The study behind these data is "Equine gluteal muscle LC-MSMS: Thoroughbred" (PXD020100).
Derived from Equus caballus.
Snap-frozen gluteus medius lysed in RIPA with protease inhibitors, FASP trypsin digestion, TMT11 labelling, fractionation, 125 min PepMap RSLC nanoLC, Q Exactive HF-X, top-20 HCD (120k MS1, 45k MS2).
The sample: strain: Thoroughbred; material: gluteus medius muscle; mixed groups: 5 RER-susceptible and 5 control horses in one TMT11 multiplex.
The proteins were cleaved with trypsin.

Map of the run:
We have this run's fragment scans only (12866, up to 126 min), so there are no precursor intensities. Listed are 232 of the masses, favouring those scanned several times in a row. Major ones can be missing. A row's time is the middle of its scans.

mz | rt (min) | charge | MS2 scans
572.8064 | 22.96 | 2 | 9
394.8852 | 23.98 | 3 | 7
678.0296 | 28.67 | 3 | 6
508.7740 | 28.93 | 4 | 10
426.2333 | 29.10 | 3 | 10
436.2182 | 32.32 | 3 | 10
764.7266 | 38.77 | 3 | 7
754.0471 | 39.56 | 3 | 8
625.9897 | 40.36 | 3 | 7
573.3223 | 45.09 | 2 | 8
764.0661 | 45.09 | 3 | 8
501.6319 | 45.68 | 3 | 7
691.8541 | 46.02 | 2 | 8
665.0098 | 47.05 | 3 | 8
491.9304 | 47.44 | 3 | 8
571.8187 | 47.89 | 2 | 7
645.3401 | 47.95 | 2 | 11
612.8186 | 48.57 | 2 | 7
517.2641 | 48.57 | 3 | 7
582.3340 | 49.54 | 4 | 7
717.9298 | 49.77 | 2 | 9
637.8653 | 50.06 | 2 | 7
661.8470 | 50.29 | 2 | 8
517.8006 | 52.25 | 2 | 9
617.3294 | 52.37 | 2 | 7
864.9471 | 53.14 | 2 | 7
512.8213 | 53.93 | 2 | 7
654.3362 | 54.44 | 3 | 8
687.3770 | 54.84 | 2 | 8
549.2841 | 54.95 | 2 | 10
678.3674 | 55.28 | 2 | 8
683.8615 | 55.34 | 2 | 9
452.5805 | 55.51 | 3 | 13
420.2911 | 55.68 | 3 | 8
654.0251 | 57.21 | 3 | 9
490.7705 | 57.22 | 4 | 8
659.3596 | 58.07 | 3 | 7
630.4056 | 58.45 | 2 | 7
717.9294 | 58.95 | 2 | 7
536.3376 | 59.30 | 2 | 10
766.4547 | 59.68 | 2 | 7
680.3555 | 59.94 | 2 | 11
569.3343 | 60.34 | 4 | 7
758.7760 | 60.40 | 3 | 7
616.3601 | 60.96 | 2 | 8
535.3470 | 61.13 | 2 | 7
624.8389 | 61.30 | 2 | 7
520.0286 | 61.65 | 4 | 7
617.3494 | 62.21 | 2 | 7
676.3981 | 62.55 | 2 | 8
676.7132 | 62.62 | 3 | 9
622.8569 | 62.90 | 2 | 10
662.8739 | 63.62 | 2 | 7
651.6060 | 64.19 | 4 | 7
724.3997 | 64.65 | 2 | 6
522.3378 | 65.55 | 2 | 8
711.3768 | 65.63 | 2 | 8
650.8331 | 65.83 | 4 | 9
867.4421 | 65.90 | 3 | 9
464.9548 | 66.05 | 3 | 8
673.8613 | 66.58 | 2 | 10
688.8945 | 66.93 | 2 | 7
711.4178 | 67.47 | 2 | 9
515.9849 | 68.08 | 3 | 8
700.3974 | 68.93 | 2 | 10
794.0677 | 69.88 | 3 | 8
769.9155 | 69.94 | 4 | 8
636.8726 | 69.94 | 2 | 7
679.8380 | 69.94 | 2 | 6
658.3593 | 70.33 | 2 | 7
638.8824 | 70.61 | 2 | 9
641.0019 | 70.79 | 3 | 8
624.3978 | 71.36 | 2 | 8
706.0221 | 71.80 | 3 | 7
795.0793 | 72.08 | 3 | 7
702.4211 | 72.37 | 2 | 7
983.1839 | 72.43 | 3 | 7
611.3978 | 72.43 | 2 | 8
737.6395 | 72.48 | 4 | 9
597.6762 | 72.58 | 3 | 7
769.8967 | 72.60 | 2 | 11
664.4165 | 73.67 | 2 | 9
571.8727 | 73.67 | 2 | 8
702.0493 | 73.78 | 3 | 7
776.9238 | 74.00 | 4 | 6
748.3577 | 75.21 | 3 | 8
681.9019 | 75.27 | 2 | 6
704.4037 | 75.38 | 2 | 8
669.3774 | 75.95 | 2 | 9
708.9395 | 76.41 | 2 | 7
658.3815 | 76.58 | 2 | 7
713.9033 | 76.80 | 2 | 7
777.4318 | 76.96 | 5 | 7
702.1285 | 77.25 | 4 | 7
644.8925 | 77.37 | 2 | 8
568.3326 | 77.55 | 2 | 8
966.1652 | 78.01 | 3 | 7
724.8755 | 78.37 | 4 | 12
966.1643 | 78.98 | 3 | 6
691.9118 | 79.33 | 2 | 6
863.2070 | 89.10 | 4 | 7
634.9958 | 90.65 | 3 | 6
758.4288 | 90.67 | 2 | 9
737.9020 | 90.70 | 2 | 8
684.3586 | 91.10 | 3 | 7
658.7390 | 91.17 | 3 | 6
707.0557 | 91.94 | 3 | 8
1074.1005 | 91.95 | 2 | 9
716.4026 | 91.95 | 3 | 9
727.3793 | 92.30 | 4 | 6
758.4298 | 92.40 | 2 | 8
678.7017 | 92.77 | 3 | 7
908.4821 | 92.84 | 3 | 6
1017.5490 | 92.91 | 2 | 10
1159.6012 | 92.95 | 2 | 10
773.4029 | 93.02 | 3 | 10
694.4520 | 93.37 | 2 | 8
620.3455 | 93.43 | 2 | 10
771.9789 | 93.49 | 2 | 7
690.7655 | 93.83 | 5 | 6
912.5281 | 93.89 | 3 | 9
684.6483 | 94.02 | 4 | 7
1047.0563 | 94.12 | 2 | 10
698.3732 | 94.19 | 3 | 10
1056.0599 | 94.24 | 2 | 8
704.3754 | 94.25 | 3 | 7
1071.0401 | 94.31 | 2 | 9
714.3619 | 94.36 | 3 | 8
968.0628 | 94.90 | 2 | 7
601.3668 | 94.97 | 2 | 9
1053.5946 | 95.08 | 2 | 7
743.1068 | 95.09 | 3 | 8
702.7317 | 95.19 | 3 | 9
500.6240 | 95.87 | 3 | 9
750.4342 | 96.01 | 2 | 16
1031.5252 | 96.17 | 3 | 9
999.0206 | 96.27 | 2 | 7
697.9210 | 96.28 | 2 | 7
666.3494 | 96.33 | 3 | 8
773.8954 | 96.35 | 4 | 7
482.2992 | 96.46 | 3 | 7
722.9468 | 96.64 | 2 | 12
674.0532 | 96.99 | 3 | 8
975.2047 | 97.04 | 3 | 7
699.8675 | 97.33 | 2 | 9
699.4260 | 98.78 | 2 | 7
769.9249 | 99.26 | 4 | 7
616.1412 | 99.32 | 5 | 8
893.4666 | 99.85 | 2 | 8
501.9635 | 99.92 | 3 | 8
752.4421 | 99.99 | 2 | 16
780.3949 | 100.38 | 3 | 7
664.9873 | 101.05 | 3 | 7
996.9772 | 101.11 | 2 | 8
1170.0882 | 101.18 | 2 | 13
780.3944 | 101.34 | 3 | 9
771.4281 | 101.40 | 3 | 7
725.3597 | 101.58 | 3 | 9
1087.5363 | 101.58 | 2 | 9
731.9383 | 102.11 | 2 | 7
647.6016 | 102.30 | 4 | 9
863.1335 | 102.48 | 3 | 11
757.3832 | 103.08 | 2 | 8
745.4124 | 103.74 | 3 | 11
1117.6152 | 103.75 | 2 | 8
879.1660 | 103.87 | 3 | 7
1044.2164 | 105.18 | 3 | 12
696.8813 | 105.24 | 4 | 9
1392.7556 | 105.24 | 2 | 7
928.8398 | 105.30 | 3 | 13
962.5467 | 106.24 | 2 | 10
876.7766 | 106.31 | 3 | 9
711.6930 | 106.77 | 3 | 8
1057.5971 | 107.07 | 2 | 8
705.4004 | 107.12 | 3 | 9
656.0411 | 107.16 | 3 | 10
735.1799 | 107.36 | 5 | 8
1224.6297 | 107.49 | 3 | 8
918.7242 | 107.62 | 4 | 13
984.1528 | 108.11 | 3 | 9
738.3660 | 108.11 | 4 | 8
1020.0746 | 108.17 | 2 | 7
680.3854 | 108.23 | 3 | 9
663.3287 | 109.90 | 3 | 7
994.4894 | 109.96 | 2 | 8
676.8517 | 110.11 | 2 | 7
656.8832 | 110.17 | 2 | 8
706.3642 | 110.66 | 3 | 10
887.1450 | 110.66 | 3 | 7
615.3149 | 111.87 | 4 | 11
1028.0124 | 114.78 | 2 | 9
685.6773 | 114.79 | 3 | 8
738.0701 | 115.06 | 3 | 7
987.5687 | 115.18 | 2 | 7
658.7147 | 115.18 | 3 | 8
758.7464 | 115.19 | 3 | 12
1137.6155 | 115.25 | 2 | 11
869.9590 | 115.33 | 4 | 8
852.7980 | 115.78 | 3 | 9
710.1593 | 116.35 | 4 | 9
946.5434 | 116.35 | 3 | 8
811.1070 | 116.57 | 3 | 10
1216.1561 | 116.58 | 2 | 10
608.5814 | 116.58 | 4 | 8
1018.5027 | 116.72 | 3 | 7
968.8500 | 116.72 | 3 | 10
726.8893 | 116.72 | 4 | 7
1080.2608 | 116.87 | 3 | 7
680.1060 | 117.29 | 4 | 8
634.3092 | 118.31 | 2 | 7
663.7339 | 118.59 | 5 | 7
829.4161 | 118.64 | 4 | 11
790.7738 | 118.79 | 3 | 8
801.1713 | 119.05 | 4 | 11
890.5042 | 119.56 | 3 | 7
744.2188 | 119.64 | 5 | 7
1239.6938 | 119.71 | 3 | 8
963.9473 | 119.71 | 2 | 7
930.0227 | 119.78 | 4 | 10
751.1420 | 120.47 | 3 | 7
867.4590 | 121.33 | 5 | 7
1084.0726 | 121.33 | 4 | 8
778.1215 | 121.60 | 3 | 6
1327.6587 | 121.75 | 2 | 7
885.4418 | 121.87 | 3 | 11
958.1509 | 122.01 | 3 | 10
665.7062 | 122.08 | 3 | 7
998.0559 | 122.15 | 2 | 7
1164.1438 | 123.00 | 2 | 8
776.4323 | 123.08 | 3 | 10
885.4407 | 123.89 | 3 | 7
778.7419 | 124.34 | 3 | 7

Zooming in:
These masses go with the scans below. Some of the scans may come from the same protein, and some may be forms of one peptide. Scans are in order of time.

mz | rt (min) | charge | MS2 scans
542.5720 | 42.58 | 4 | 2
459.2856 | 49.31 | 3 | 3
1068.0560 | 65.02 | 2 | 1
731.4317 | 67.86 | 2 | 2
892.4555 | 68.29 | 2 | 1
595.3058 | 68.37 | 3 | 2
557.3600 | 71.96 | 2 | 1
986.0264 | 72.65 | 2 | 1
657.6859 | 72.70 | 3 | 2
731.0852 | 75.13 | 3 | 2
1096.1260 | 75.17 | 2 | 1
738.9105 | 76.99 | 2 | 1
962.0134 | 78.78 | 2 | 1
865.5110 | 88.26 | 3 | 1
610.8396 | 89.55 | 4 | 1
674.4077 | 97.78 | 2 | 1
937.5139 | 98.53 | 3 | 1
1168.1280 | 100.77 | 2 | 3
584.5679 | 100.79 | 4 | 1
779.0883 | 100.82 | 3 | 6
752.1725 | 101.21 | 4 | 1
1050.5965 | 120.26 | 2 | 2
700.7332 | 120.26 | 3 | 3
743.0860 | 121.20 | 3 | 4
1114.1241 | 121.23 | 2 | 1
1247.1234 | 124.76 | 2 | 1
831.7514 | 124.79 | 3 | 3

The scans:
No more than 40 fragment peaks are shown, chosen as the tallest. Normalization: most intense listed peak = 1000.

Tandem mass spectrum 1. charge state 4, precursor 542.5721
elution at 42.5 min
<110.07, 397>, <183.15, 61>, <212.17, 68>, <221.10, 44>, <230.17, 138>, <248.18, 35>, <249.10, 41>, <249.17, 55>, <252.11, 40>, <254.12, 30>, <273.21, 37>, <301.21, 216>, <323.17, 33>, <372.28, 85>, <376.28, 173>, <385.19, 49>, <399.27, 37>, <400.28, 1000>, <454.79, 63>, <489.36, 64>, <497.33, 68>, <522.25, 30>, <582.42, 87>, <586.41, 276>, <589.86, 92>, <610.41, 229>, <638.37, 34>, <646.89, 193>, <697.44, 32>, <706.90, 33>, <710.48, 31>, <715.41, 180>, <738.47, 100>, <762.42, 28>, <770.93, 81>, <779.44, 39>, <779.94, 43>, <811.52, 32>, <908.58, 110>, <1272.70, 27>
Possible peptides:
- (+229.16)-AVPIQHNNRPPQPLK(+229.16) [99%]
From: Carbonic anhydrase 1 (CA1, P00917)
Fragment assignments:
mz,ion
110.07,imm(H)
230.17,intact tag
252.11,internal HN
273.21,a1
301.21,b1
323.17,internal PPQ
372.28,a2
376.28,y1
385.19,internal NNR
400.28,b2
454.79,y6(2+)
489.36,y2
497.33,b3
522.25,internal HNNR
582.42,a4
586.41,y3
589.86,y8(2+)
610.41,b4
638.37,y9-NH3(2+)
646.89,y9(2+)
697.44,y4-NH3
706.90,y10-NH3(2+)
710.48,a5
715.41,y10(2+)
738.47,b5
770.93,y11-NH3(2+)
779.44,y11(2+)
779.94,y11(2+) iso1
811.52,y5
908.58,y6

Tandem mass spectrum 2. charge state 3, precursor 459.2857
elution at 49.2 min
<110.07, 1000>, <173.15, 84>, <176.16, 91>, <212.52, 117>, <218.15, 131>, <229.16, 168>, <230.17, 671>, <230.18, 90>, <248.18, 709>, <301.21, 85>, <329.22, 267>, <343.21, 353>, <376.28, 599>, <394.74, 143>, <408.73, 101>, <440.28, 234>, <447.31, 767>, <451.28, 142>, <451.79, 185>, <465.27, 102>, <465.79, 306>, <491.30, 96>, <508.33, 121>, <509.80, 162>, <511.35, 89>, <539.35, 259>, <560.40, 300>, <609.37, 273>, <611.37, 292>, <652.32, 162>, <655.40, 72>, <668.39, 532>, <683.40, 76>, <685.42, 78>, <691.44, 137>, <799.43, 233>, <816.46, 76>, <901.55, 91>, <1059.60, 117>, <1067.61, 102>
Possible peptides:
- (+229.16)-ARVEMLAK(+229.16) [99%]
From: Troponin T, fast skeletal muscle (A0A9L0T1S2)
Fragment assignments:
mz,ion
229.16,b2(2+)
230.17,intact tag
301.21,b1
343.21,b4(2+)
376.28,y1
408.73,b5(2+)
440.28,b2-NH3
447.31,y2
465.27,b6(2+)
539.35,b3-NH3
560.40,y3
668.39,b4-NH3
685.42,b4
691.44,y4
799.43,b5-NH3
816.46,b5

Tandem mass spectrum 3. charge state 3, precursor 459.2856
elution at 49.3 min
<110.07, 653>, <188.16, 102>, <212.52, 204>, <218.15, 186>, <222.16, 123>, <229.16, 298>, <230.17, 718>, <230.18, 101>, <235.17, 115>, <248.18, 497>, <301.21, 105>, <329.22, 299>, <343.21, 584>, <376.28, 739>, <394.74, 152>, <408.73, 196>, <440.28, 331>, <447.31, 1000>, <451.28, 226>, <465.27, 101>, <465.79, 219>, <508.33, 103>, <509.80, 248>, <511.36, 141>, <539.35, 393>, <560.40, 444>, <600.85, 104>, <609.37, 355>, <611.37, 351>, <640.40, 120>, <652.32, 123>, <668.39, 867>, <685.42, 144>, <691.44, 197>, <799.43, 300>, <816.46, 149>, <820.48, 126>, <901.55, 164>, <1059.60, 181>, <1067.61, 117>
Same precursor as scan 2 and at about the same time. Recurring here: that scan's b4(2+), b5, b5(2+), b6(2+), y1, y2, y3 and y4.
Possible peptides:
- (+229.16)-ARVEMLAK(+229.16) [99%]
From: Troponin T, fast skeletal muscle (A0A9L0T1S2)
Fragment assignments:
mz,ion
229.16,b2(2+)
230.17,intact tag
301.21,b1
343.21,b4(2+)
376.28,y1
408.73,b5(2+)
440.28,b2-NH3
447.31,y2
465.27,b6(2+)
539.35,b3-NH3
560.40,y3
668.39,b4-NH3
685.42,b4
691.44,y4
799.43,b5-NH3
816.46,b5
820.48,y5

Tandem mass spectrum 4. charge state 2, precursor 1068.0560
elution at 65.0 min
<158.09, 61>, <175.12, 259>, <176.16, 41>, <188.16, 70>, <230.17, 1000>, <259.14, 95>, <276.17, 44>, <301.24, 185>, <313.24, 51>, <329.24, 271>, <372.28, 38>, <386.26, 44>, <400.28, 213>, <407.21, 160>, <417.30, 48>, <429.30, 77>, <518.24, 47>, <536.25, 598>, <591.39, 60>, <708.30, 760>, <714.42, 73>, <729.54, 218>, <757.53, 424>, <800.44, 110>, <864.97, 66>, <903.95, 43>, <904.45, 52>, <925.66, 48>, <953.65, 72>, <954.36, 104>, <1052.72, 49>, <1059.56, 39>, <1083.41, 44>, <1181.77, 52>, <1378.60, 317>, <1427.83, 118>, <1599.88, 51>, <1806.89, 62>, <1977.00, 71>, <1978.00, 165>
Possible peptides:
- (+229.16)-VAK(+229.16)PVVEMDGDEMTR [99%]
From: Isocitrate dehydrogenase [NADP] (IDH2, A0A5F5PUT8)
Fragment assignments:
mz,ion
158.09,y1-NH3
175.12,y1
230.17,intact tag
259.14,y2-NH3
276.17,y2
301.24,a1
329.24,b1
372.28,a2
400.28,b2
407.21,y3
429.30,internal AK(+229.16)
518.24,y4-H2O
536.25,y4
591.39,b7(2+)
708.30,y6
714.42,b9(2+)
729.54,a3
757.53,b3
800.44,b11(2+)
864.97,b12(2+)
903.95,y14(2+)
904.45,y14(2+) iso1
925.66,a5
953.65,b5
954.36,y8
1052.72,b6
1059.56,precursor-NH3(2+)
1083.41,y9
1181.77,b7
1378.60,y12
1427.83,b9
1599.88,b11
1806.89,y14

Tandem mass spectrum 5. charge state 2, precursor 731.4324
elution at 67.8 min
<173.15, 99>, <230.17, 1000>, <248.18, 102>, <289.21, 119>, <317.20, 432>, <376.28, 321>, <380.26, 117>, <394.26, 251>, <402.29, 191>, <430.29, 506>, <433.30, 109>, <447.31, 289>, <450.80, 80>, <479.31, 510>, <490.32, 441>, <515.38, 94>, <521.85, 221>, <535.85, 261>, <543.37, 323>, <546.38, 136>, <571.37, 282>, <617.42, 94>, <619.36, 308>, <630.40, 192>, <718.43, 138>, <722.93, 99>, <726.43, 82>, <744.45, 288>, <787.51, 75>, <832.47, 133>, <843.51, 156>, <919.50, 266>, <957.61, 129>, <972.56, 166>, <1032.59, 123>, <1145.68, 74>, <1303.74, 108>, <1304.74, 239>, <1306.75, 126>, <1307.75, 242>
Possible peptides:
- (+229.16)-SLLSNVEGGK(+229.16) [99%]
From: Carbonic anhydrase 1 (CA1, P00917)
Fragment assignments:
mz,ion
230.17,intact tag
289.21,a1
317.20,b1
376.28,y1
402.29,a2
430.29,b2
433.30,y2
490.32,y3
515.38,a3
543.37,b3
619.36,y4
630.40,b4
718.43,y5
722.93,precursor-NH3(2+)
726.43,b5-H2O
744.45,b5
832.47,y6
843.51,b6
919.50,y7
972.56,b7
1032.59,y8
1145.68,y9
Probably mixed in: (+229.16)-K(+229.16)AEIGIAMGSGTAVAK(+229.16)/3 at m/z 731.10, with y2 447.31, y3 546.38, y4 617.42, b3 787.51, b5 957.61

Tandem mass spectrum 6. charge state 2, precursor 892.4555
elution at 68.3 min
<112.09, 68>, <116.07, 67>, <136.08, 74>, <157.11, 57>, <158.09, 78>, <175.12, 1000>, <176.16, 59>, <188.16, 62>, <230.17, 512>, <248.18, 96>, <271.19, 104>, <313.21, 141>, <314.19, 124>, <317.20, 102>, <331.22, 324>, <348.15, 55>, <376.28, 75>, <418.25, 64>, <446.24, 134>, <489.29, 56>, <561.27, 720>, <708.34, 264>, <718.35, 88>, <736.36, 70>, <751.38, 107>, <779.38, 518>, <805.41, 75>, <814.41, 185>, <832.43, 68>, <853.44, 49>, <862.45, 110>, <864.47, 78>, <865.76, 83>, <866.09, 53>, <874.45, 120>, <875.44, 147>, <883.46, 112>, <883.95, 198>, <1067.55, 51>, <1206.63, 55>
Possible peptides:
- (+229.16)-SEDFALPSYVDRR [99%]
From: Cytochrome c oxidase subunit 4 isoform 1, mitochondrial (COX4I1, F6ZKC8)
Fragment assignments:
mz,ion
112.09,imm(R-NH3)
136.08,imm(Y)
157.11,y1-H2O
158.09,y1-NH3
175.12,y1
230.17,intact tag
313.21,y2-H2O
314.19,y2-NH3
317.20,b1
331.22,y2
348.15,internal PSY
418.25,a2
446.24,b2
561.27,b3
708.34,b4
718.35,internal PSYVDR
751.38,a5
779.38,b5
805.41,b12(2+)
874.45,b6-H2O
875.44,y7-NH3
883.46,precursor-H2O(2+)
883.95,precursor-NH3(2+)
1206.63,y10-NH3

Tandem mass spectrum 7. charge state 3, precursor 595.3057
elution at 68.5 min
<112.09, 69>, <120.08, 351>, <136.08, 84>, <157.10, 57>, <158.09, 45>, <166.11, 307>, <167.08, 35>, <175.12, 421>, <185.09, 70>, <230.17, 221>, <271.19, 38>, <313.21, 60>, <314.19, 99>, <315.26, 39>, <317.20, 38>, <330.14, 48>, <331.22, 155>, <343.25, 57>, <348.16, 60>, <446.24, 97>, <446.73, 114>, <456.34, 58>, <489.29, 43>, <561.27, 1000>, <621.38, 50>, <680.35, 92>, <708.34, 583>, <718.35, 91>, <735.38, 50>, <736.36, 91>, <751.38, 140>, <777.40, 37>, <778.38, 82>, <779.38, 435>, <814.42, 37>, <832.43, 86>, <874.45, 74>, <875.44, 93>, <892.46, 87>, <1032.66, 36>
Same neutral mass as scan 6, in a different charge state and at about the same time. Recurring here: that scan's b1, b2, b3, b4, b5, y1 and y2.
Possible peptides:
- (+229.16)-SEDFALPSYVDRR [99%]
From: Cytochrome c oxidase subunit 4 isoform 1, mitochondrial (COX4I1, F6ZKC8)
Fragment assignments:
mz,ion
112.09,imm(R-NH3)
120.08,imm(F)
136.08,imm(Y)
157.10,internal PS-CO
158.09,y1-NH3
166.11,y2(2+)
167.08,internal PS-H2O
175.12,y1
185.09,internal PS
230.17,intact tag
313.21,y2-H2O
314.19,y2-NH3
317.20,b1
330.14,internal PSY-H2O
331.22,y2
348.16,internal PSY
446.24,b2
446.73,y7(2+)
561.27,b3
680.35,a4
708.34,b4
718.35,internal PSYVDR
751.38,a5
777.40,y6-H2O
778.38,y6-NH3
779.38,b5
874.45,b6-H2O
875.44,y7-NH3
892.46,b6

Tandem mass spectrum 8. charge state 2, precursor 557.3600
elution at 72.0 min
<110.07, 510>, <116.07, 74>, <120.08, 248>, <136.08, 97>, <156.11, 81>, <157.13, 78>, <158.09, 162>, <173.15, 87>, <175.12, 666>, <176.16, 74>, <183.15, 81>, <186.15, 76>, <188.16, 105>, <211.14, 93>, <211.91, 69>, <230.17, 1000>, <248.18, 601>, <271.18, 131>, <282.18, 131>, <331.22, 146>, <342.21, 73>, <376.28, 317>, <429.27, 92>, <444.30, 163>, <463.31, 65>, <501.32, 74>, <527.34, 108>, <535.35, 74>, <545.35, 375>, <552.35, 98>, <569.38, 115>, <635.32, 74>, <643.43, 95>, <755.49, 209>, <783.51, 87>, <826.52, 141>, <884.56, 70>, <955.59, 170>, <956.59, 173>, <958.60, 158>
Possible peptides:
- (+229.16)-TLTPLALR [99%]
From: Ankyrin-1 (ANK1, A0A3Q2H0W2)
Fragment assignments:
mz,ion
158.09,y1-NH3
175.12,y1
230.17,intact tag
271.18,y2-NH3
282.18,internal PLA
331.22,b1
342.21,y3-NH3
444.30,b2
527.34,b3-H2O
545.35,b3
552.35,y5-NH3
569.38,y5
755.49,b5
783.51,y7
826.52,b6

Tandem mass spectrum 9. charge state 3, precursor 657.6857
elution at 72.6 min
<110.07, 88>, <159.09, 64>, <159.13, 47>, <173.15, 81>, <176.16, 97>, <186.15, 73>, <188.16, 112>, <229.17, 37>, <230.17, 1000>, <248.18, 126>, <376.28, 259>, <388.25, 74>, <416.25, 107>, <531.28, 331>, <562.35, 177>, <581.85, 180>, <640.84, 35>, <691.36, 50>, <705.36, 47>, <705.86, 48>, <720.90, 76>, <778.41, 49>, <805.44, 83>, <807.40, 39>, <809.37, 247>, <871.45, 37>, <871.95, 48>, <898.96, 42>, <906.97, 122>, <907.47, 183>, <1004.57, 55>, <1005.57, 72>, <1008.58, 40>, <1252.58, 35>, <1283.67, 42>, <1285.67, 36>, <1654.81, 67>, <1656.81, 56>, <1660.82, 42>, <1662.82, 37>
Possible peptides:
- (+229.16)-WDYDK(+229.16)NEWK(+229.16) [99%]
From: Cytochrome c oxidase subunit 4 isoform 1, mitochondrial (COX4I1, F6ZKC8)
Fragment assignments:
mz,ion
159.09,imm(W)
230.17,intact tag
376.28,y1
388.25,a1
416.25,b1
531.28,b2
562.35,y2
581.85,y5(2+)
640.84,b6(2+)
705.36,b7(2+)
705.86,b7(2+) iso1
720.90,y7(2+)
778.41,y8(2+)
805.44,y4
809.37,b4

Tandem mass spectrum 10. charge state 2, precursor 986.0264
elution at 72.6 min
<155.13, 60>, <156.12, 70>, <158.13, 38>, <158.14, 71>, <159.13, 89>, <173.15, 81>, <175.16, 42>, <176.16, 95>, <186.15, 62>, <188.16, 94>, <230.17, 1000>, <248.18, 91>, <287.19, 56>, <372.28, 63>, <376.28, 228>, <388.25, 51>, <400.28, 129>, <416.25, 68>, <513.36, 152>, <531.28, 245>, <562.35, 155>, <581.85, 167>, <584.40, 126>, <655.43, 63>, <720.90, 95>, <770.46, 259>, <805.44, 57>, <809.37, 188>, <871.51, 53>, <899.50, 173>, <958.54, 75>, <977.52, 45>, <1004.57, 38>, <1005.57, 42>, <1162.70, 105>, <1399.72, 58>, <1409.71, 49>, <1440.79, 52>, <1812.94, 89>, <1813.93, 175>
Same neutral mass as scan 9, at another charge and at about the same time. The peaks in common include scan 9's b1, b2, b4, y1, y2, y4, y5(2+) and y7(2+).
Possible peptides:
- (+229.16)-WDYDK(+229.16)NEWK(+229.16) [99%]
From: Cytochrome c oxidase subunit 4 isoform 1, mitochondrial (COX4I1, F6ZKC8)
Fragment assignments:
mz,ion
230.17,intact tag
376.28,y1
388.25,a1
416.25,b1
531.28,b2
562.35,y2
581.85,y5(2+)
720.90,y7(2+)
805.44,y4
809.37,b4
977.52,precursor-NH3(2+)
1162.70,y5
1409.71,b7
1440.79,y7

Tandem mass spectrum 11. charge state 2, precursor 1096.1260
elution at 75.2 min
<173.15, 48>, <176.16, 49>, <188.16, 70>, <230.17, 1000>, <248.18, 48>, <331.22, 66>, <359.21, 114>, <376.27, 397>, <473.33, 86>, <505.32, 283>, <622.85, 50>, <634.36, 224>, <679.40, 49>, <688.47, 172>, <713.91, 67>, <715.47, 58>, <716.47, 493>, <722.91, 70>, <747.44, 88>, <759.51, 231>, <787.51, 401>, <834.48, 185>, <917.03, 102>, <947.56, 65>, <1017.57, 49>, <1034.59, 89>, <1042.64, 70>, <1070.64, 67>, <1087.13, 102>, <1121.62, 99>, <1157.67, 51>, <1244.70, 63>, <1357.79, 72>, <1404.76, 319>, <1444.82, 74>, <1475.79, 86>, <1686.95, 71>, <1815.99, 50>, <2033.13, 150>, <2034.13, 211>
Possible peptides:
- (+229.16)-EK(+229.16)APWSSLSIEEK(+229.16) [99%]
From: Cytochrome c oxidase subunit 4 isoform 1, mitochondrial (COX4I1, F6ZKC8)
Fragment assignments:
mz,ion
230.17,intact tag
331.22,a1
359.21,b1
376.27,y1
505.32,y2
622.85,b7(2+)
634.36,y3
679.40,b8(2+)
688.47,a2
713.91,b9-H2O(2+)
716.47,b2
722.91,b9(2+)
747.44,y4
759.51,a3
787.51,b3
834.48,y5
917.03,y12(2+)
947.56,y6
1017.57,y7-NH3
1034.59,y7
1042.64,a5
1070.64,b5
1087.13,precursor-H2O(2+)
1121.62,y8
1157.67,b6
1244.70,b7
1357.79,b8
1404.76,y10
1444.82,b9
1475.79,y11
1686.95,b11
1815.99,b12

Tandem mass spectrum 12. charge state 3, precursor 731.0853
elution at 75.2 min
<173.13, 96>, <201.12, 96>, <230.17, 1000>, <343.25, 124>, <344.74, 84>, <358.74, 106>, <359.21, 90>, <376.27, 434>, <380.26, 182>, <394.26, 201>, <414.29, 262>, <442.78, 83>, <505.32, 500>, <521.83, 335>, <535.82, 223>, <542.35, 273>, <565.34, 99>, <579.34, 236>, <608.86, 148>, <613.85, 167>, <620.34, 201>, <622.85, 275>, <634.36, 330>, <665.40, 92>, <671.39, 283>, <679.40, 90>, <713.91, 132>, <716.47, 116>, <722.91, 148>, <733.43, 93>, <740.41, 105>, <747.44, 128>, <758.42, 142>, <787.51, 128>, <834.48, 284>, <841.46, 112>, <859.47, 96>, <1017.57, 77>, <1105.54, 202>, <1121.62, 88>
The same neutral mass as scan 11, at another charge and at about the same time. Recurring here: that scan's b8(2+), b9(2+), y1, y2, y3, y4, y5 and y8.
Possible peptides:
- (+229.16)-EK(+229.16)APWSSLSIEEK(+229.16) [99%]
From: Cytochrome c oxidase subunit 4 isoform 1, mitochondrial (COX4I1, F6ZKC8)
Fragment assignments:
mz,ion
173.13,internal SL-CO
201.12,internal SL
230.17,intact tag
358.74,b2(2+)
359.21,b1
376.27,y1
394.26,b3(2+)
442.78,b4(2+)
505.32,y2
535.82,b5(2+)
579.34,b6(2+)
613.85,b7-H2O(2+)
622.85,b7(2+)
634.36,y3
679.40,b8(2+)
713.91,b9-H2O(2+)
716.47,b2
722.91,b9(2+)
747.44,y4
787.51,b3
834.48,y5
1017.57,y7-NH3
1121.62,y8

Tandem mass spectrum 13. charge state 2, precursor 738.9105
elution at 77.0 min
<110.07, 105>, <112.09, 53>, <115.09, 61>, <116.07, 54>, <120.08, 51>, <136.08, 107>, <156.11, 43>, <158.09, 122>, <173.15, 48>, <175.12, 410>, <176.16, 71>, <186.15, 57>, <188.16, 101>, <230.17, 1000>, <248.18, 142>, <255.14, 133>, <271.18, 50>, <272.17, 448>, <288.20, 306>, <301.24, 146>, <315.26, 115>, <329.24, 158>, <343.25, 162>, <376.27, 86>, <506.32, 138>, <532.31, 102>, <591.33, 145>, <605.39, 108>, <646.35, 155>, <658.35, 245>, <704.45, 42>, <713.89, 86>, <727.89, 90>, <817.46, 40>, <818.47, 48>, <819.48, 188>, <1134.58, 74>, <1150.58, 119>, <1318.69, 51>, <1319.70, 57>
Possible peptides:
- (+229.16)-IYVVDVGTEPR [99%]
From: Methanethiol oxidase (SELENBP1, F7CI32)
Fragment assignments:
mz,ion
112.09,imm(R-NH3)
136.08,imm(Y)
158.09,y1-NH3
175.12,y1
230.17,intact tag
255.14,y2-NH3
272.17,y2
315.26,a1
343.25,b1
506.32,b2
605.39,b3
658.35,y6
704.45,b4
819.48,b5
1134.58,y10

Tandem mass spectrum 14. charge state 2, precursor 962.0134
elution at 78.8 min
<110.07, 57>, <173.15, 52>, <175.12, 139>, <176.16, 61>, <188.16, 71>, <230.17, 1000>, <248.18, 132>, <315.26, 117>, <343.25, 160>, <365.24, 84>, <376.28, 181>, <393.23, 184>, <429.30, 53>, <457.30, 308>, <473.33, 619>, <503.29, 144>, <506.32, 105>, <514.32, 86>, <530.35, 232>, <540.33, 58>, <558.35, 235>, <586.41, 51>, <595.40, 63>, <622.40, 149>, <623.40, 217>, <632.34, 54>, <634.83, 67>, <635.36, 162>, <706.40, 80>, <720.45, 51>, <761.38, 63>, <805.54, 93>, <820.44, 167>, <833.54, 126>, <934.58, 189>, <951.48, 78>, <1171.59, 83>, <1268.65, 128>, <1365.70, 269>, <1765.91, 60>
Possible peptides:
- (+229.16)-LNTPPPLAEEEGLASR [99%]
From: Ankyrin-1 (ANK1, A0A3Q2H0W2)
Fragment assignments:
mz,ion
175.12,y1
230.17,intact tag
315.26,a1
343.25,b1
429.30,a2
457.30,b2
503.29,y5
530.35,a3
540.33,b3-H2O
558.35,b3
632.34,y6
634.83,y12(2+)
761.38,y7
1171.59,y11
1268.65,y12
1365.70,y13

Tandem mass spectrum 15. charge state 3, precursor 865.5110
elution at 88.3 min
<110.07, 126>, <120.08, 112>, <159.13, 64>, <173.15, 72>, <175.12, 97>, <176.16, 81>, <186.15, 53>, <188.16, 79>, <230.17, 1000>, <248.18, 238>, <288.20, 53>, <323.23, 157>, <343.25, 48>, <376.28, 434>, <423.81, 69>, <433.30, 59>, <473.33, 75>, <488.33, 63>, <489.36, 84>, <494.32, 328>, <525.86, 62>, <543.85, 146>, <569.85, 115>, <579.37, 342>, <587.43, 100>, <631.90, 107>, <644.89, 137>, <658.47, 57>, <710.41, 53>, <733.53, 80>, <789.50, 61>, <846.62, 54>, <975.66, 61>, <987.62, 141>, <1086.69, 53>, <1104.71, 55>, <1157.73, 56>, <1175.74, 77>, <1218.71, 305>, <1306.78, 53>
Possible peptides:
- (+229.16)-SLESDVK(+229.16)GDTSGNLK(+229.16)K(+229.16) [90%]
From: Annexin (ANXA13, F6PT14)
Fragment assignments:
mz,ion
230.17,intact tag
376.28,y1
423.81,y3(2+)
543.85,y6-H2O(2+)
733.53,y2
846.62,y3
1086.69,y6-H2O
1104.71,y6

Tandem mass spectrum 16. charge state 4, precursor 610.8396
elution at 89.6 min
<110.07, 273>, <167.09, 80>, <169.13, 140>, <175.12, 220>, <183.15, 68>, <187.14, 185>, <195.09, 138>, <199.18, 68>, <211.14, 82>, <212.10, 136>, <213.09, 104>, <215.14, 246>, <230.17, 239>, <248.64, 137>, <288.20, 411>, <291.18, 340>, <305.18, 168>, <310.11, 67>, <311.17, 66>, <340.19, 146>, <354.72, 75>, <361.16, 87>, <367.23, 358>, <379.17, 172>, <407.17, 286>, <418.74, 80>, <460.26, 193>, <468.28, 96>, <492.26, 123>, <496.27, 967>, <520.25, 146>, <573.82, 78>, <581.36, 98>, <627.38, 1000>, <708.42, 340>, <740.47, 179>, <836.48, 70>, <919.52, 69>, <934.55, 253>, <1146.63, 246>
Possible peptides:
- (+229.16)-HEIVQTLLMPDGHIPLEIR [99%]
From: Methanethiol oxidase (SELENBP1, F7CI32)
Fragment assignments:
mz,ion
110.07,imm(H)
167.09,internal GH-CO
175.12,y1
183.15,internal IP-CO
187.14,internal TL-CO
195.09,internal GH
211.14,internal IP
213.09,internal PD
215.14,internal TL
230.17,intact tag
248.64,b2(2+)
288.20,y2
305.18,b3(2+)
310.11,internal DGH
340.19,internal PLE
354.72,b4(2+)
367.23,b1
407.17,internal PDGH
418.74,b5(2+)
460.26,b6-H2O(2+)
468.28,a2
496.27,b2
520.25,internal PDGHI
573.82,y10(2+)
581.36,a3
627.38,y5
708.42,b4
740.47,y6
836.48,b5
919.52,b6-H2O
934.55,y8
1146.63,y10

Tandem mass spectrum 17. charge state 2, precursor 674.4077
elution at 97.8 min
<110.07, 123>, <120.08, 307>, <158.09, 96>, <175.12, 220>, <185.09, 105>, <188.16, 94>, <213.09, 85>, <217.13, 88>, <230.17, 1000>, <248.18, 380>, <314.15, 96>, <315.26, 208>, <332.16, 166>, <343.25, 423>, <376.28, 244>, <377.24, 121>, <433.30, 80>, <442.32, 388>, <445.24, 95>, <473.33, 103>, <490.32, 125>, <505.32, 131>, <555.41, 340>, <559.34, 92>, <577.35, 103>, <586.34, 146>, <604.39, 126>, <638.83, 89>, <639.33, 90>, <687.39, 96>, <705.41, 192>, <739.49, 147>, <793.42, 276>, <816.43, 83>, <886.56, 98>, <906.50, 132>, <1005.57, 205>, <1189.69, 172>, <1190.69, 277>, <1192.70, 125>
Possible peptides:
- (+229.16)-LVLPSFISSR [99%]
From: Methanethiol oxidase (SELENBP1, F7CI32)
Fragment assignments:
mz,ion
120.08,imm(F)
158.09,y1-NH3
175.12,y1
185.09,internal PS
230.17,intact tag
315.26,a1
332.16,y3-NH3
343.25,b1
442.32,b2
445.24,y4-NH3
555.41,b3
739.49,b5
793.42,y7
886.56,b6
906.50,y8
1005.57,y9
Probably mixed in: (+229.16)-VGEATETALTTLVEK(+229.16)/3 at m/z 674.05, with y1 376.28, y2 505.32, b4 586.34, y3 604.39, b5 687.39, b6 816.43

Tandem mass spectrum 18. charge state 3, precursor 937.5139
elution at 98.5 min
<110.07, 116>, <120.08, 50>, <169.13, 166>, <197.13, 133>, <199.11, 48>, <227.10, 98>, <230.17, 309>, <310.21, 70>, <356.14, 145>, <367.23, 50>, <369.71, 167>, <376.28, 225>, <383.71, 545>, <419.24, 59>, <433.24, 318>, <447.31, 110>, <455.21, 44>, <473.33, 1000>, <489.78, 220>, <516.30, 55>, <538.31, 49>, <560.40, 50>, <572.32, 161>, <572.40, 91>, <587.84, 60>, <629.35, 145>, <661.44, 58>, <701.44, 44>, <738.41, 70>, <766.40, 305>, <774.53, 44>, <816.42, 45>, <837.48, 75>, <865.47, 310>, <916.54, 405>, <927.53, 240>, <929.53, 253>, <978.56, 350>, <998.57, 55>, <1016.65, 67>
Possible peptides:
- (+229.16)-LNDGHVIPVLGFGTYAPEEVPK(+229.16) [99%]
From: Aldo-keto reductase family 1 member C23-like protein (PGFS, Q6W8P9)
Fragment assignments:
mz,ion
110.07,imm(H)
120.08,imm(F)
169.13,internal PV-CO
197.13,internal PV
199.11,internal PE-CO
227.10,internal PE
230.17,intact tag
310.21,internal VIP
356.14,internal PEE
367.23,internal PVLG
376.28,y1
383.71,b5(2+)
433.24,b6(2+)
455.21,internal PEEV
473.33,y2
489.78,b7(2+)
538.31,b8(2+)
572.32,b3
572.40,y3
587.84,b9(2+)
629.35,b4
701.44,y4
738.41,a5
766.40,b5
837.48,a6
865.47,b6
927.53,y6
978.56,b7
998.57,y7

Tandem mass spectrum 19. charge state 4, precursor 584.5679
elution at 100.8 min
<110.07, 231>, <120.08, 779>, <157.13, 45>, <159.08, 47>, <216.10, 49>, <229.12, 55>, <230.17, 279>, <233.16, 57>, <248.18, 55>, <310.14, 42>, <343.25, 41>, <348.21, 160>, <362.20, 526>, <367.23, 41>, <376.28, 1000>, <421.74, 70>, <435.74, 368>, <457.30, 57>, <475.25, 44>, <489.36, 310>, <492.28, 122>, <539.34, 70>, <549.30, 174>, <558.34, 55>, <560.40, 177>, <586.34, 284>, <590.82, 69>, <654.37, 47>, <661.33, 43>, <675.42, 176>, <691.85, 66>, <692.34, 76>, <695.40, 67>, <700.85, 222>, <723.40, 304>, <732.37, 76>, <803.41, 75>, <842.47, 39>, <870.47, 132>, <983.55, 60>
Possible peptides:
- (+229.16)-LNEHFLNTSDFLDAIK(+229.16) [99%]
From: Isocitrate dehydrogenase [NADP] (IDH2, A0A5F5PUT8)
Fragment assignments:
mz,ion
110.07,imm(H)
120.08,imm(F)
216.10,internal NT
229.12,internal LD
230.17,intact tag
343.25,b1
362.20,b4(2+)
376.28,y1
435.74,b5(2+)
457.30,b2
489.36,y2
492.28,b6(2+)
549.30,b7(2+)
558.34,a3
560.40,y3
586.34,b3
590.82,b8-H2O(2+)
675.42,y4
691.85,b10-H2O(2+)
692.34,b10-NH3(2+)
695.40,a4
700.85,b10(2+)
723.40,b4
842.47,a5
870.47,b5
983.55,b6
Probably mixed in: (+229.16)-NMWAAFPPDVGGNVDYK(+229.16)/4 at m/z 585.55, with b2 475.25, y2 539.34, y3 654.37, b3 661.33, b4 732.37, b5 803.41

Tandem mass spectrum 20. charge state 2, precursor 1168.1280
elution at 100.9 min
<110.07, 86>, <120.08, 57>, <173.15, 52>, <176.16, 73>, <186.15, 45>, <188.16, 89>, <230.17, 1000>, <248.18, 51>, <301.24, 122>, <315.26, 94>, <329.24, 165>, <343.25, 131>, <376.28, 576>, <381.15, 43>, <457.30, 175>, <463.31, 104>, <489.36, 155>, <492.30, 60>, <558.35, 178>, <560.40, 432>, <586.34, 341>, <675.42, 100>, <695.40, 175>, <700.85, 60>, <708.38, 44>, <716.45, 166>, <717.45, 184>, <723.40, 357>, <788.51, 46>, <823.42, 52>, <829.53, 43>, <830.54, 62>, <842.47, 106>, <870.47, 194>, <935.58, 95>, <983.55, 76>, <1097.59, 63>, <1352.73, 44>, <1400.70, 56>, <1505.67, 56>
Same neutral mass as scan 19, in a different charge state and at about the same time. Shared peaks include scan 19's b4, b5, b6, b10(2+), y1, y2, y3 and y4.
Possible peptides:
- (+229.16)-LNEHFLNTSDFLDAIK(+229.16) [99%]
From: Isocitrate dehydrogenase [NADP] (IDH2, A0A5F5PUT8)
Fragment assignments:
mz,ion
110.07,imm(H)
120.08,imm(F)
230.17,intact tag
315.26,a1
343.25,b1
376.28,y1
381.15,internal NEH
457.30,b2
489.36,y2
558.35,a3
560.40,y3
586.34,b3
675.42,y4
695.40,a4
700.85,b10(2+)
723.40,b4
788.51,y5
842.47,a5
870.47,b5
935.58,y6
983.55,b6
1097.59,b7
1352.73,y10
1400.70,b10

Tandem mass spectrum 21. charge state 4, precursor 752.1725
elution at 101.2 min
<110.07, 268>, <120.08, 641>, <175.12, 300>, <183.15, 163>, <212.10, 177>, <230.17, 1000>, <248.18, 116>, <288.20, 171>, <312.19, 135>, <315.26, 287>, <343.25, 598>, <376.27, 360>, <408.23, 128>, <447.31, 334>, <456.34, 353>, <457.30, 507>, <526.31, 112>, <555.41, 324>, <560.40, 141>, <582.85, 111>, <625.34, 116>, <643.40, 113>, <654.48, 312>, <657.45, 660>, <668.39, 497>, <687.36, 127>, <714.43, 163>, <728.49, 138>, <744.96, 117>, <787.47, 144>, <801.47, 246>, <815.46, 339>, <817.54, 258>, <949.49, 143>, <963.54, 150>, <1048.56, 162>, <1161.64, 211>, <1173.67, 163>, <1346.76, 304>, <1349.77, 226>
Possible peptides:
- (+229.16)-LNPNFLVDFGK(+229.16)EPLGPALAHEIR [90%]
From: Methanethiol oxidase (SELENBP1, F7CI32)
Fragment assignments:
mz,ion
110.07,imm(H)
120.08,imm(F)
175.12,y1
230.17,intact tag
288.20,y2
315.26,a1
343.25,b1
457.30,b2
625.34,y5
668.39,b4
787.47,a5
815.46,b5
963.54,y9
1173.67,y11
Probably mixed in: (+229.16)-LLVVYPWTQR/2 at m/z 752.44, with b2 456.34, b3 555.41, b4 654.48, y5 687.36, b5 817.54, y7 949.49, y8 1048.56, y9 1161.64

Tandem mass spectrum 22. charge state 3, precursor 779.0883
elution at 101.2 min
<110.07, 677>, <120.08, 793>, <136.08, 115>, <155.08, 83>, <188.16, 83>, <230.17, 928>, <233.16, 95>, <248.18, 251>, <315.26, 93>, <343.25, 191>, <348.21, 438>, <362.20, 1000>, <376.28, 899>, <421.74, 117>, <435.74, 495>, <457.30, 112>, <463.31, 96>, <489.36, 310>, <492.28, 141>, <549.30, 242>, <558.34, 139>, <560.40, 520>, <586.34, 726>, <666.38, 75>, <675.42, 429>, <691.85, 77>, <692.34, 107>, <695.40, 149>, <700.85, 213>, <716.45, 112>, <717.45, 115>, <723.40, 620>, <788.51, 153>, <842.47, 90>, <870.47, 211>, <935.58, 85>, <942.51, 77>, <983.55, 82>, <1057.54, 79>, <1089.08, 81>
The same neutral mass as scan 19, at another charge and at about the same time. The peaks in common include scan 19's b6, b6(2+), b7(2+), b10(2+), y1, y2, y3 and y4.
Possible peptides:
- (+229.16)-LNEHFLNTSDFLDAIK(+229.16) [99%]
From: Isocitrate dehydrogenase [NADP] (IDH2, A0A5F5PUT8)
Fragment assignments:
mz,ion
110.07,imm(H)
120.08,imm(F)
230.17,intact tag
315.26,a1
343.25,b1
362.20,b4(2+)
376.28,y1
435.74,b5(2+)
457.30,b2
489.36,y2
492.28,b6(2+)
549.30,b7(2+)
558.34,a3
560.40,y3
586.34,b3
675.42,y4
691.85,b10-H2O(2+)
692.34,b10-NH3(2+)
695.40,a4
700.85,b10(2+)
723.40,b4
788.51,y5
842.47,a5
870.47,b5
935.58,y6
983.55,b6

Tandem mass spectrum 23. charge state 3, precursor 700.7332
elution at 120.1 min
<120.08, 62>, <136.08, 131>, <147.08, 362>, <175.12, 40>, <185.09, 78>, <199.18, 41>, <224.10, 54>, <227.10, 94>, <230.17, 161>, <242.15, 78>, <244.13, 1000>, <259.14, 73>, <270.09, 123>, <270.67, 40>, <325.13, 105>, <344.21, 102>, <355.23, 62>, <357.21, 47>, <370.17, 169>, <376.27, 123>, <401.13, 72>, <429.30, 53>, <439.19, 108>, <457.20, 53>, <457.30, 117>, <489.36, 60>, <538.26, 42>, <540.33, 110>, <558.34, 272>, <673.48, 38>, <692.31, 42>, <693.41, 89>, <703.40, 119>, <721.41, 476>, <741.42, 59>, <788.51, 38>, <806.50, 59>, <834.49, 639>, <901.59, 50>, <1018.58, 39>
Possible peptides:
- (+229.16)-NITYLPSGQSVLLQLPQ [99%]
From: Prohibitin (PHB1, A0A3Q2H5B0)
Fragment assignments:
mz,ion
136.08,imm(Y)
147.08,y1
185.09,internal PS
227.10,y2-NH3
230.17,intact tag
242.15,internal LQ
244.13,y2
344.21,b1
355.23,internal LLQ
357.21,y3
370.17,internal PSGQ
429.30,a2
457.20,internal PSGQS
457.30,b2
540.33,b3-H2O
558.34,b3
693.41,a4
703.40,b4-H2O
721.41,b4
806.50,a5
834.49,b5
1018.58,b7

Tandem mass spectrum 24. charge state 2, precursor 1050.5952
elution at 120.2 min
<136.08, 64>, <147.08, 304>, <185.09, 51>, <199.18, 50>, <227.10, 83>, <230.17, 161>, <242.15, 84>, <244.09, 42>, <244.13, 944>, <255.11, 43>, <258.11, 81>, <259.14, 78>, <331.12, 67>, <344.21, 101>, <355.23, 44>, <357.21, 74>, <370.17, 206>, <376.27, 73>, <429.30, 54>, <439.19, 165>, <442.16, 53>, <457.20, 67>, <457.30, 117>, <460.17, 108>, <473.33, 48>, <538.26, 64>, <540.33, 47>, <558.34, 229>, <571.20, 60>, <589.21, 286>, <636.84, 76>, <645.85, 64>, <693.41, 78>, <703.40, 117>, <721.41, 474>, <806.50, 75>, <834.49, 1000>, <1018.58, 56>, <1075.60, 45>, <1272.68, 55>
Same neutral mass as scan 23, in a different charge state and at about the same time. Recurring here: that scan's b2, b3, b4, b5, b7, y1, y2 and y3.
Possible peptides:
- (+229.16)-NITYLPSGQSVLLQLPQ [99%]
From: Prohibitin (PHB1, A0A3Q2H5B0)
Fragment assignments:
mz,ion
136.08,imm(Y)
147.08,y1
185.09,internal PS
227.10,y2-NH3
230.17,intact tag
242.15,internal LQ
244.13,y2
344.21,b1
355.23,internal LLQ
357.21,y3
370.17,internal PSGQ
429.30,a2
457.20,internal PSGQS
457.30,b2
540.33,b3-H2O
558.34,b3
693.41,a4
703.40,b4-H2O
721.41,b4
806.50,a5
834.49,b5
1018.58,b7
1075.60,b8
1272.68,b10-H2O

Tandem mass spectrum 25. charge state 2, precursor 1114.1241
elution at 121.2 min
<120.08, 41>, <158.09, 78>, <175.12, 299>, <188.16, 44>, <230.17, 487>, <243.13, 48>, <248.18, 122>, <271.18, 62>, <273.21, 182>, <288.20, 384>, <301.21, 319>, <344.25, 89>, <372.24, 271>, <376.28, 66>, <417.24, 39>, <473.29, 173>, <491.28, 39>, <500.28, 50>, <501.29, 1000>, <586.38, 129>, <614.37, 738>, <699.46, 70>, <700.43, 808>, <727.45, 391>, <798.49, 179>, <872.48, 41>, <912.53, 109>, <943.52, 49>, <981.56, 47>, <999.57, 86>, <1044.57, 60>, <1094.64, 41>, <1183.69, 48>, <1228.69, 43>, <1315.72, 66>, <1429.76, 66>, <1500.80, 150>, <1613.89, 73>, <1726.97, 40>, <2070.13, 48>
Possible peptides:
- (+229.16)-AAELIANSLATAGDGLIELR [99%]
From: Prohibitin (PHB1, A0A3Q2H5B0)
Fragment assignments:
mz,ion
158.09,y1-NH3
175.12,y1
230.17,intact tag
243.13,internal EL
271.18,y2-NH3
273.21,a1
288.20,y2
301.21,b1
344.25,a2
372.24,b2
417.24,y3
473.29,a3
501.29,b3
586.38,a4
614.37,b4
699.46,a5
700.43,y6
727.45,b5
798.49,b6
872.48,y8
912.53,b7
943.52,y9
981.56,b8-H2O
999.57,b8
1044.57,y10
1094.64,b9-H2O
1183.69,b10
1228.69,y12
1315.72,y13
1429.76,y14
1500.80,y15
1613.89,y16
1726.97,y17

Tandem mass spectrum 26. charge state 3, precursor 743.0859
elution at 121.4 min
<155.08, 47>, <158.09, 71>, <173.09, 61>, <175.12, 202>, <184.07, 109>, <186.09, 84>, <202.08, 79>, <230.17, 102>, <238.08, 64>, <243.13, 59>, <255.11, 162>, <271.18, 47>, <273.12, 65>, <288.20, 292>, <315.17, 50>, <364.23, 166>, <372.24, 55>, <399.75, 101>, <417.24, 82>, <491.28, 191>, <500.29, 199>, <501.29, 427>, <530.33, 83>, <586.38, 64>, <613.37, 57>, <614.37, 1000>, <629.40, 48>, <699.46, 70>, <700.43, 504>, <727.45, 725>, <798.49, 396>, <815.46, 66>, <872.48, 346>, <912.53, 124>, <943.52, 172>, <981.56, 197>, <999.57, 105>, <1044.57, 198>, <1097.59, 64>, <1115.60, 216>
The same neutral mass as scan 25, in a different charge state and at about the same time. The peaks in common include scan 25's b8, y1, y2, y3, y6, y8, y9 and y10.
Possible peptides:
- (+229.16)-AAELIANSLATAGDGLIELR [99%]
From: Prohibitin (PHB1, A0A3Q2H5B0)
Fragment assignments:
mz,ion
155.08,internal AT-H2O
158.09,y1-NH3
173.09,internal AT
175.12,y1
184.07,internal NS-H2O
186.09,internal AN
202.08,internal NS
230.17,intact tag
243.13,internal EL
255.11,internal ANS-H2O
271.18,y2-NH3
273.12,internal ANS
288.20,y2
315.17,internal NSL
372.24,b2
417.24,y3
501.29,b3
530.33,y4
586.38,a4
614.37,b4
699.46,a5
700.43,y6
727.45,b5
798.49,b6
815.46,y7
872.48,y8
912.53,b7
943.52,y9
981.56,b8-H2O
999.57,b8
1044.57,y10
1097.59,y11-H2O
1115.60,y11

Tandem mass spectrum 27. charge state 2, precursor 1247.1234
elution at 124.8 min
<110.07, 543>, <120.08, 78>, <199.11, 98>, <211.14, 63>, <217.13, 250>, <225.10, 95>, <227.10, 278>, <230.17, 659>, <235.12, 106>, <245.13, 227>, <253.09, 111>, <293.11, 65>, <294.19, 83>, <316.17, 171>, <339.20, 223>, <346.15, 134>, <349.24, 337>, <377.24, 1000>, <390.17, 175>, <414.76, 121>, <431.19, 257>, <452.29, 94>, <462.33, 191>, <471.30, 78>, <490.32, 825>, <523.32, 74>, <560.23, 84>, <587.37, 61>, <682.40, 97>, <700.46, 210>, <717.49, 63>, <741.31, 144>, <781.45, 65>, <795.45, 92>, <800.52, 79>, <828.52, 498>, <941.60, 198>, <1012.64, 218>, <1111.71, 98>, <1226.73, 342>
Possible peptides:
- (+229.16)-FLPLQIAVDHPEYPFADEY [99%]
From: Aldo-keto reductase family 1 member C23-like protein (PGFS, Q6W8P9)
Fragment assignments:
mz,ion
110.07,imm(H)
120.08,imm(F)
199.11,internal PE-CO
211.14,internal LP
217.13,internal PF-CO
225.10,internal DH-CO
227.10,internal PE
230.17,intact tag
235.12,internal HP
245.13,internal PF
253.09,internal DH
293.11,y2-H2O
316.17,internal PFA
339.20,internal PLQ
349.24,a1
377.24,b1
390.17,internal PEY
431.19,internal PFAD
452.29,internal LPLQ
462.33,a2
490.32,b2
523.32,internal PLQIA
560.23,internal PFADE
587.37,b3
682.40,b10(2+)
700.46,b4
741.31,y6
795.45,b12(2+)
800.52,a5
828.52,b5
941.60,b6
1012.64,b7
1111.71,b8
1226.73,b9

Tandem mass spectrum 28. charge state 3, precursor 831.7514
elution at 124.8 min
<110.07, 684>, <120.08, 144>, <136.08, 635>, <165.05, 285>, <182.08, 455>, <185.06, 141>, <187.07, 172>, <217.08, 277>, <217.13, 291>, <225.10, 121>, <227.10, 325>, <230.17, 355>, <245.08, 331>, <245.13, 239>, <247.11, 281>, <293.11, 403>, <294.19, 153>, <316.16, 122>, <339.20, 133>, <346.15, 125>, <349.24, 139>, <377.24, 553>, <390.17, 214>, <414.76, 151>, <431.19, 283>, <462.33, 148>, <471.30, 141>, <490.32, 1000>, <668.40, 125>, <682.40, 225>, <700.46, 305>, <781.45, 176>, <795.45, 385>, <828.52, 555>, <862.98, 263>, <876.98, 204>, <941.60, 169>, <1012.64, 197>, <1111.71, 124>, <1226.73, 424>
Same neutral mass as scan 27, in a different charge state and at about the same time. The peaks in common include scan 27's b4, b5, b6, b7, b8, b9, b10(2+) and b12(2+).
Possible peptides:
- (+229.16)-FLPLQIAVDHPEYPFADEY [99%]
From: Aldo-keto reductase family 1 member C23-like protein (PGFS, Q6W8P9)
Fragment assignments:
mz,ion
110.07,imm(H)
120.08,imm(F)
136.08,imm(Y)
182.08,y1
187.07,internal AD
217.08,internal DE-CO
217.13,internal PF-CO
227.10,internal PE
230.17,intact tag
245.08,internal DE
245.13,internal PF
293.11,y2-H2O
316.16,internal PFA
339.20,internal PLQ
349.24,a1
377.24,b1
390.17,internal PEY
431.19,internal PFAD
462.33,a2
490.32,b2
682.40,b10(2+)
700.46,b4
795.45,b12(2+)
828.52,b5
876.98,b13(2+)
941.60,b6
1012.64,b7
1111.71,b8
1226.73,b9

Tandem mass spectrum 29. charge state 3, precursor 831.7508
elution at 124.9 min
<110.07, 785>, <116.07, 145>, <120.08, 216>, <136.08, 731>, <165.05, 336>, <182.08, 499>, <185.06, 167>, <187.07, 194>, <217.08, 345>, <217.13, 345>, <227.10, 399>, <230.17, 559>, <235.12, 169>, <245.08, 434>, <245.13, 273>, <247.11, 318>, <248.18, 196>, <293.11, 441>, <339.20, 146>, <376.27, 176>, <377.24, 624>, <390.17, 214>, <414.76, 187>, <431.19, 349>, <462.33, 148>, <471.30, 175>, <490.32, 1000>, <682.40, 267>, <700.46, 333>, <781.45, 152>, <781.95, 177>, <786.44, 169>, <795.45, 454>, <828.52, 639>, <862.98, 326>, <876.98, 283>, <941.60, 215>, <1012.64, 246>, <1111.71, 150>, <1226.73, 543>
The same neutral mass as scan 27, at another charge and at about the same time. The peaks in common include that scan's b4, b5, b6, b7, b8, b9, b10(2+) and b12(2+).
Possible peptides:
- (+229.16)-FLPLQIAVDHPEYPFADEY [99%]
From: Aldo-keto reductase family 1 member C23-like protein (PGFS, Q6W8P9)
Fragment assignments:
mz,ion
110.07,imm(H)
120.08,imm(F)
136.08,imm(Y)
182.08,y1
187.07,internal AD
217.08,internal DE-CO
217.13,internal PF-CO
227.10,internal PE
230.17,intact tag
235.12,internal HP
245.08,internal DE
245.13,internal PF
293.11,y2-H2O
339.20,internal PLQ
377.24,b1
390.17,internal PEY
431.19,internal PFAD
462.33,a2
490.32,b2
682.40,b10(2+)
700.46,b4
786.44,b12-H2O(2+)
795.45,b12(2+)
828.52,b5
876.98,b13(2+)
941.60,b6
1012.64,b7
1111.71,b8
1226.73,b9

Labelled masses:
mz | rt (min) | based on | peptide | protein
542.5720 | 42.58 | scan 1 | (+229.16)-AVPIQHNNRPPQPLK(+229.16) | CA1
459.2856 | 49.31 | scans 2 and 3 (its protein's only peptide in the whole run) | (+229.16)-ARVEMLAK(+229.16) | Troponin T, fast skeletal muscle (A0A9L0T1S2) (rests on one peptide)
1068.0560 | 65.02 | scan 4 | (+229.16)-VAK(+229.16)PVVEMDGDEMTR | IDH2
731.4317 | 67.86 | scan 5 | (+229.16)-SLLSNVEGGK(+229.16) | CA1
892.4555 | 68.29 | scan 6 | (+229.16)-SEDFALPSYVDRR | COX4I1
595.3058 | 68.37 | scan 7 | (+229.16)-SEDFALPSYVDRR | COX4I1
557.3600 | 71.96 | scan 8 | (+229.16)-TLTPLALR | ANK1
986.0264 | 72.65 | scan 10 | (+229.16)-WDYDK(+229.16)NEWK(+229.16) | COX4I1
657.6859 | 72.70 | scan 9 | (+229.16)-WDYDK(+229.16)NEWK(+229.16) | COX4I1
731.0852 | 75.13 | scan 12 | (+229.16)-EK(+229.16)APWSSLSIEEK(+229.16) | COX4I1
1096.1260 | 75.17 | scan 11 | (+229.16)-EK(+229.16)APWSSLSIEEK(+229.16) | COX4I1
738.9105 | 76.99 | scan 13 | (+229.16)-IYVVDVGTEPR | SELENBP1
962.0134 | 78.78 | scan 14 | (+229.16)-LNTPPPLAEEEGLASR | ANK1
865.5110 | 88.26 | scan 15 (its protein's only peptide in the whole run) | (+229.16)-SLESDVK(+229.16)GDTSGNLK(+229.16)K(+229.16) | ANXA13 (rests on one peptide)
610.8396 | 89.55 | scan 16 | (+229.16)-HEIVQTLLMPDGHIPLEIR | SELENBP1
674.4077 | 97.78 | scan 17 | (+229.16)-LVLPSFISSR | SELENBP1
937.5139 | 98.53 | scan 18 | (+229.16)-LNDGHVIPVLGFGTYAPEEVPK(+229.16) | PGFS
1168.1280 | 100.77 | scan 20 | (+229.16)-LNEHFLNTSDFLDAIK(+229.16) | IDH2
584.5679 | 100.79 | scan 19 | (+229.16)-LNEHFLNTSDFLDAIK(+229.16) | IDH2
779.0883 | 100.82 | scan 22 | (+229.16)-LNEHFLNTSDFLDAIK(+229.16) | IDH2
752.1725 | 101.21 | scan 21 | (+229.16)-LNPNFLVDFGK(+229.16)EPLGPALAHEIR | SELENBP1
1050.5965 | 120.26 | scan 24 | (+229.16)-NITYLPSGQSVLLQLPQ | PHB1
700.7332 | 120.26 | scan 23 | (+229.16)-NITYLPSGQSVLLQLPQ | PHB1
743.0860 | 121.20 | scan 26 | (+229.16)-AAELIANSLATAGDGLIELR | PHB1
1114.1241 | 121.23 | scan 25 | (+229.16)-AAELIANSLATAGDGLIELR | PHB1
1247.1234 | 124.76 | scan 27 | (+229.16)-FLPLQIAVDHPEYPFADEY | PGFS
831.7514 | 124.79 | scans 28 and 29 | (+229.16)-FLPLQIAVDHPEYPFADEY | PGFS

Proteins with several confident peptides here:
- Scans 1 and 5: 2 peptides of Carbonic anhydrase 1 (CA1, P00917). These scans cover residues 229-253 of its 261 residues.
- Scans 4, 19, 20 and 22: 2 peptides of Isocitrate dehydrogenase [NADP] (IDH2, A0A5F5PUT8). These scans cover residues 66-80 and 447-462 of its 472 residues.
- Scans 6, 7, 9, 10, 11 and 12: 3 peptides of Cytochrome c oxidase subunit 4 isoform 1, mitochondrial (COX4I1, F6ZKC8). These scans cover residues 186-198, 222-234 and 316-324 of its 325 residues.
- Scans 8 and 14: 2 peptides of Ankyrin-1 (ANK1, A0A3Q2H0W2). These scans cover residues 1000-1015 and 1419-1426 of its 1921 residues.
- Scans 13, 16, 17 and 21: 4 peptides of Methanethiol oxidase (SELENBP1, F7CI32). These scans cover residues 209-229, 351-369 and 553-575 of its 632 residues.
- Scans 18, 27, 28 and 29: 2 peptides of Aldo-keto reductase family 1 member C23-like protein (PGFS, Q6W8P9). These scans cover residues 10-31 and 305-323 of its 323 residues.
- Scans 23, 24, 25 and 26: 2 peptides of Prohibitin (PHB1, A0A3Q2H5B0). These scans cover residues 245-264 and 281-297 of its 297 residues.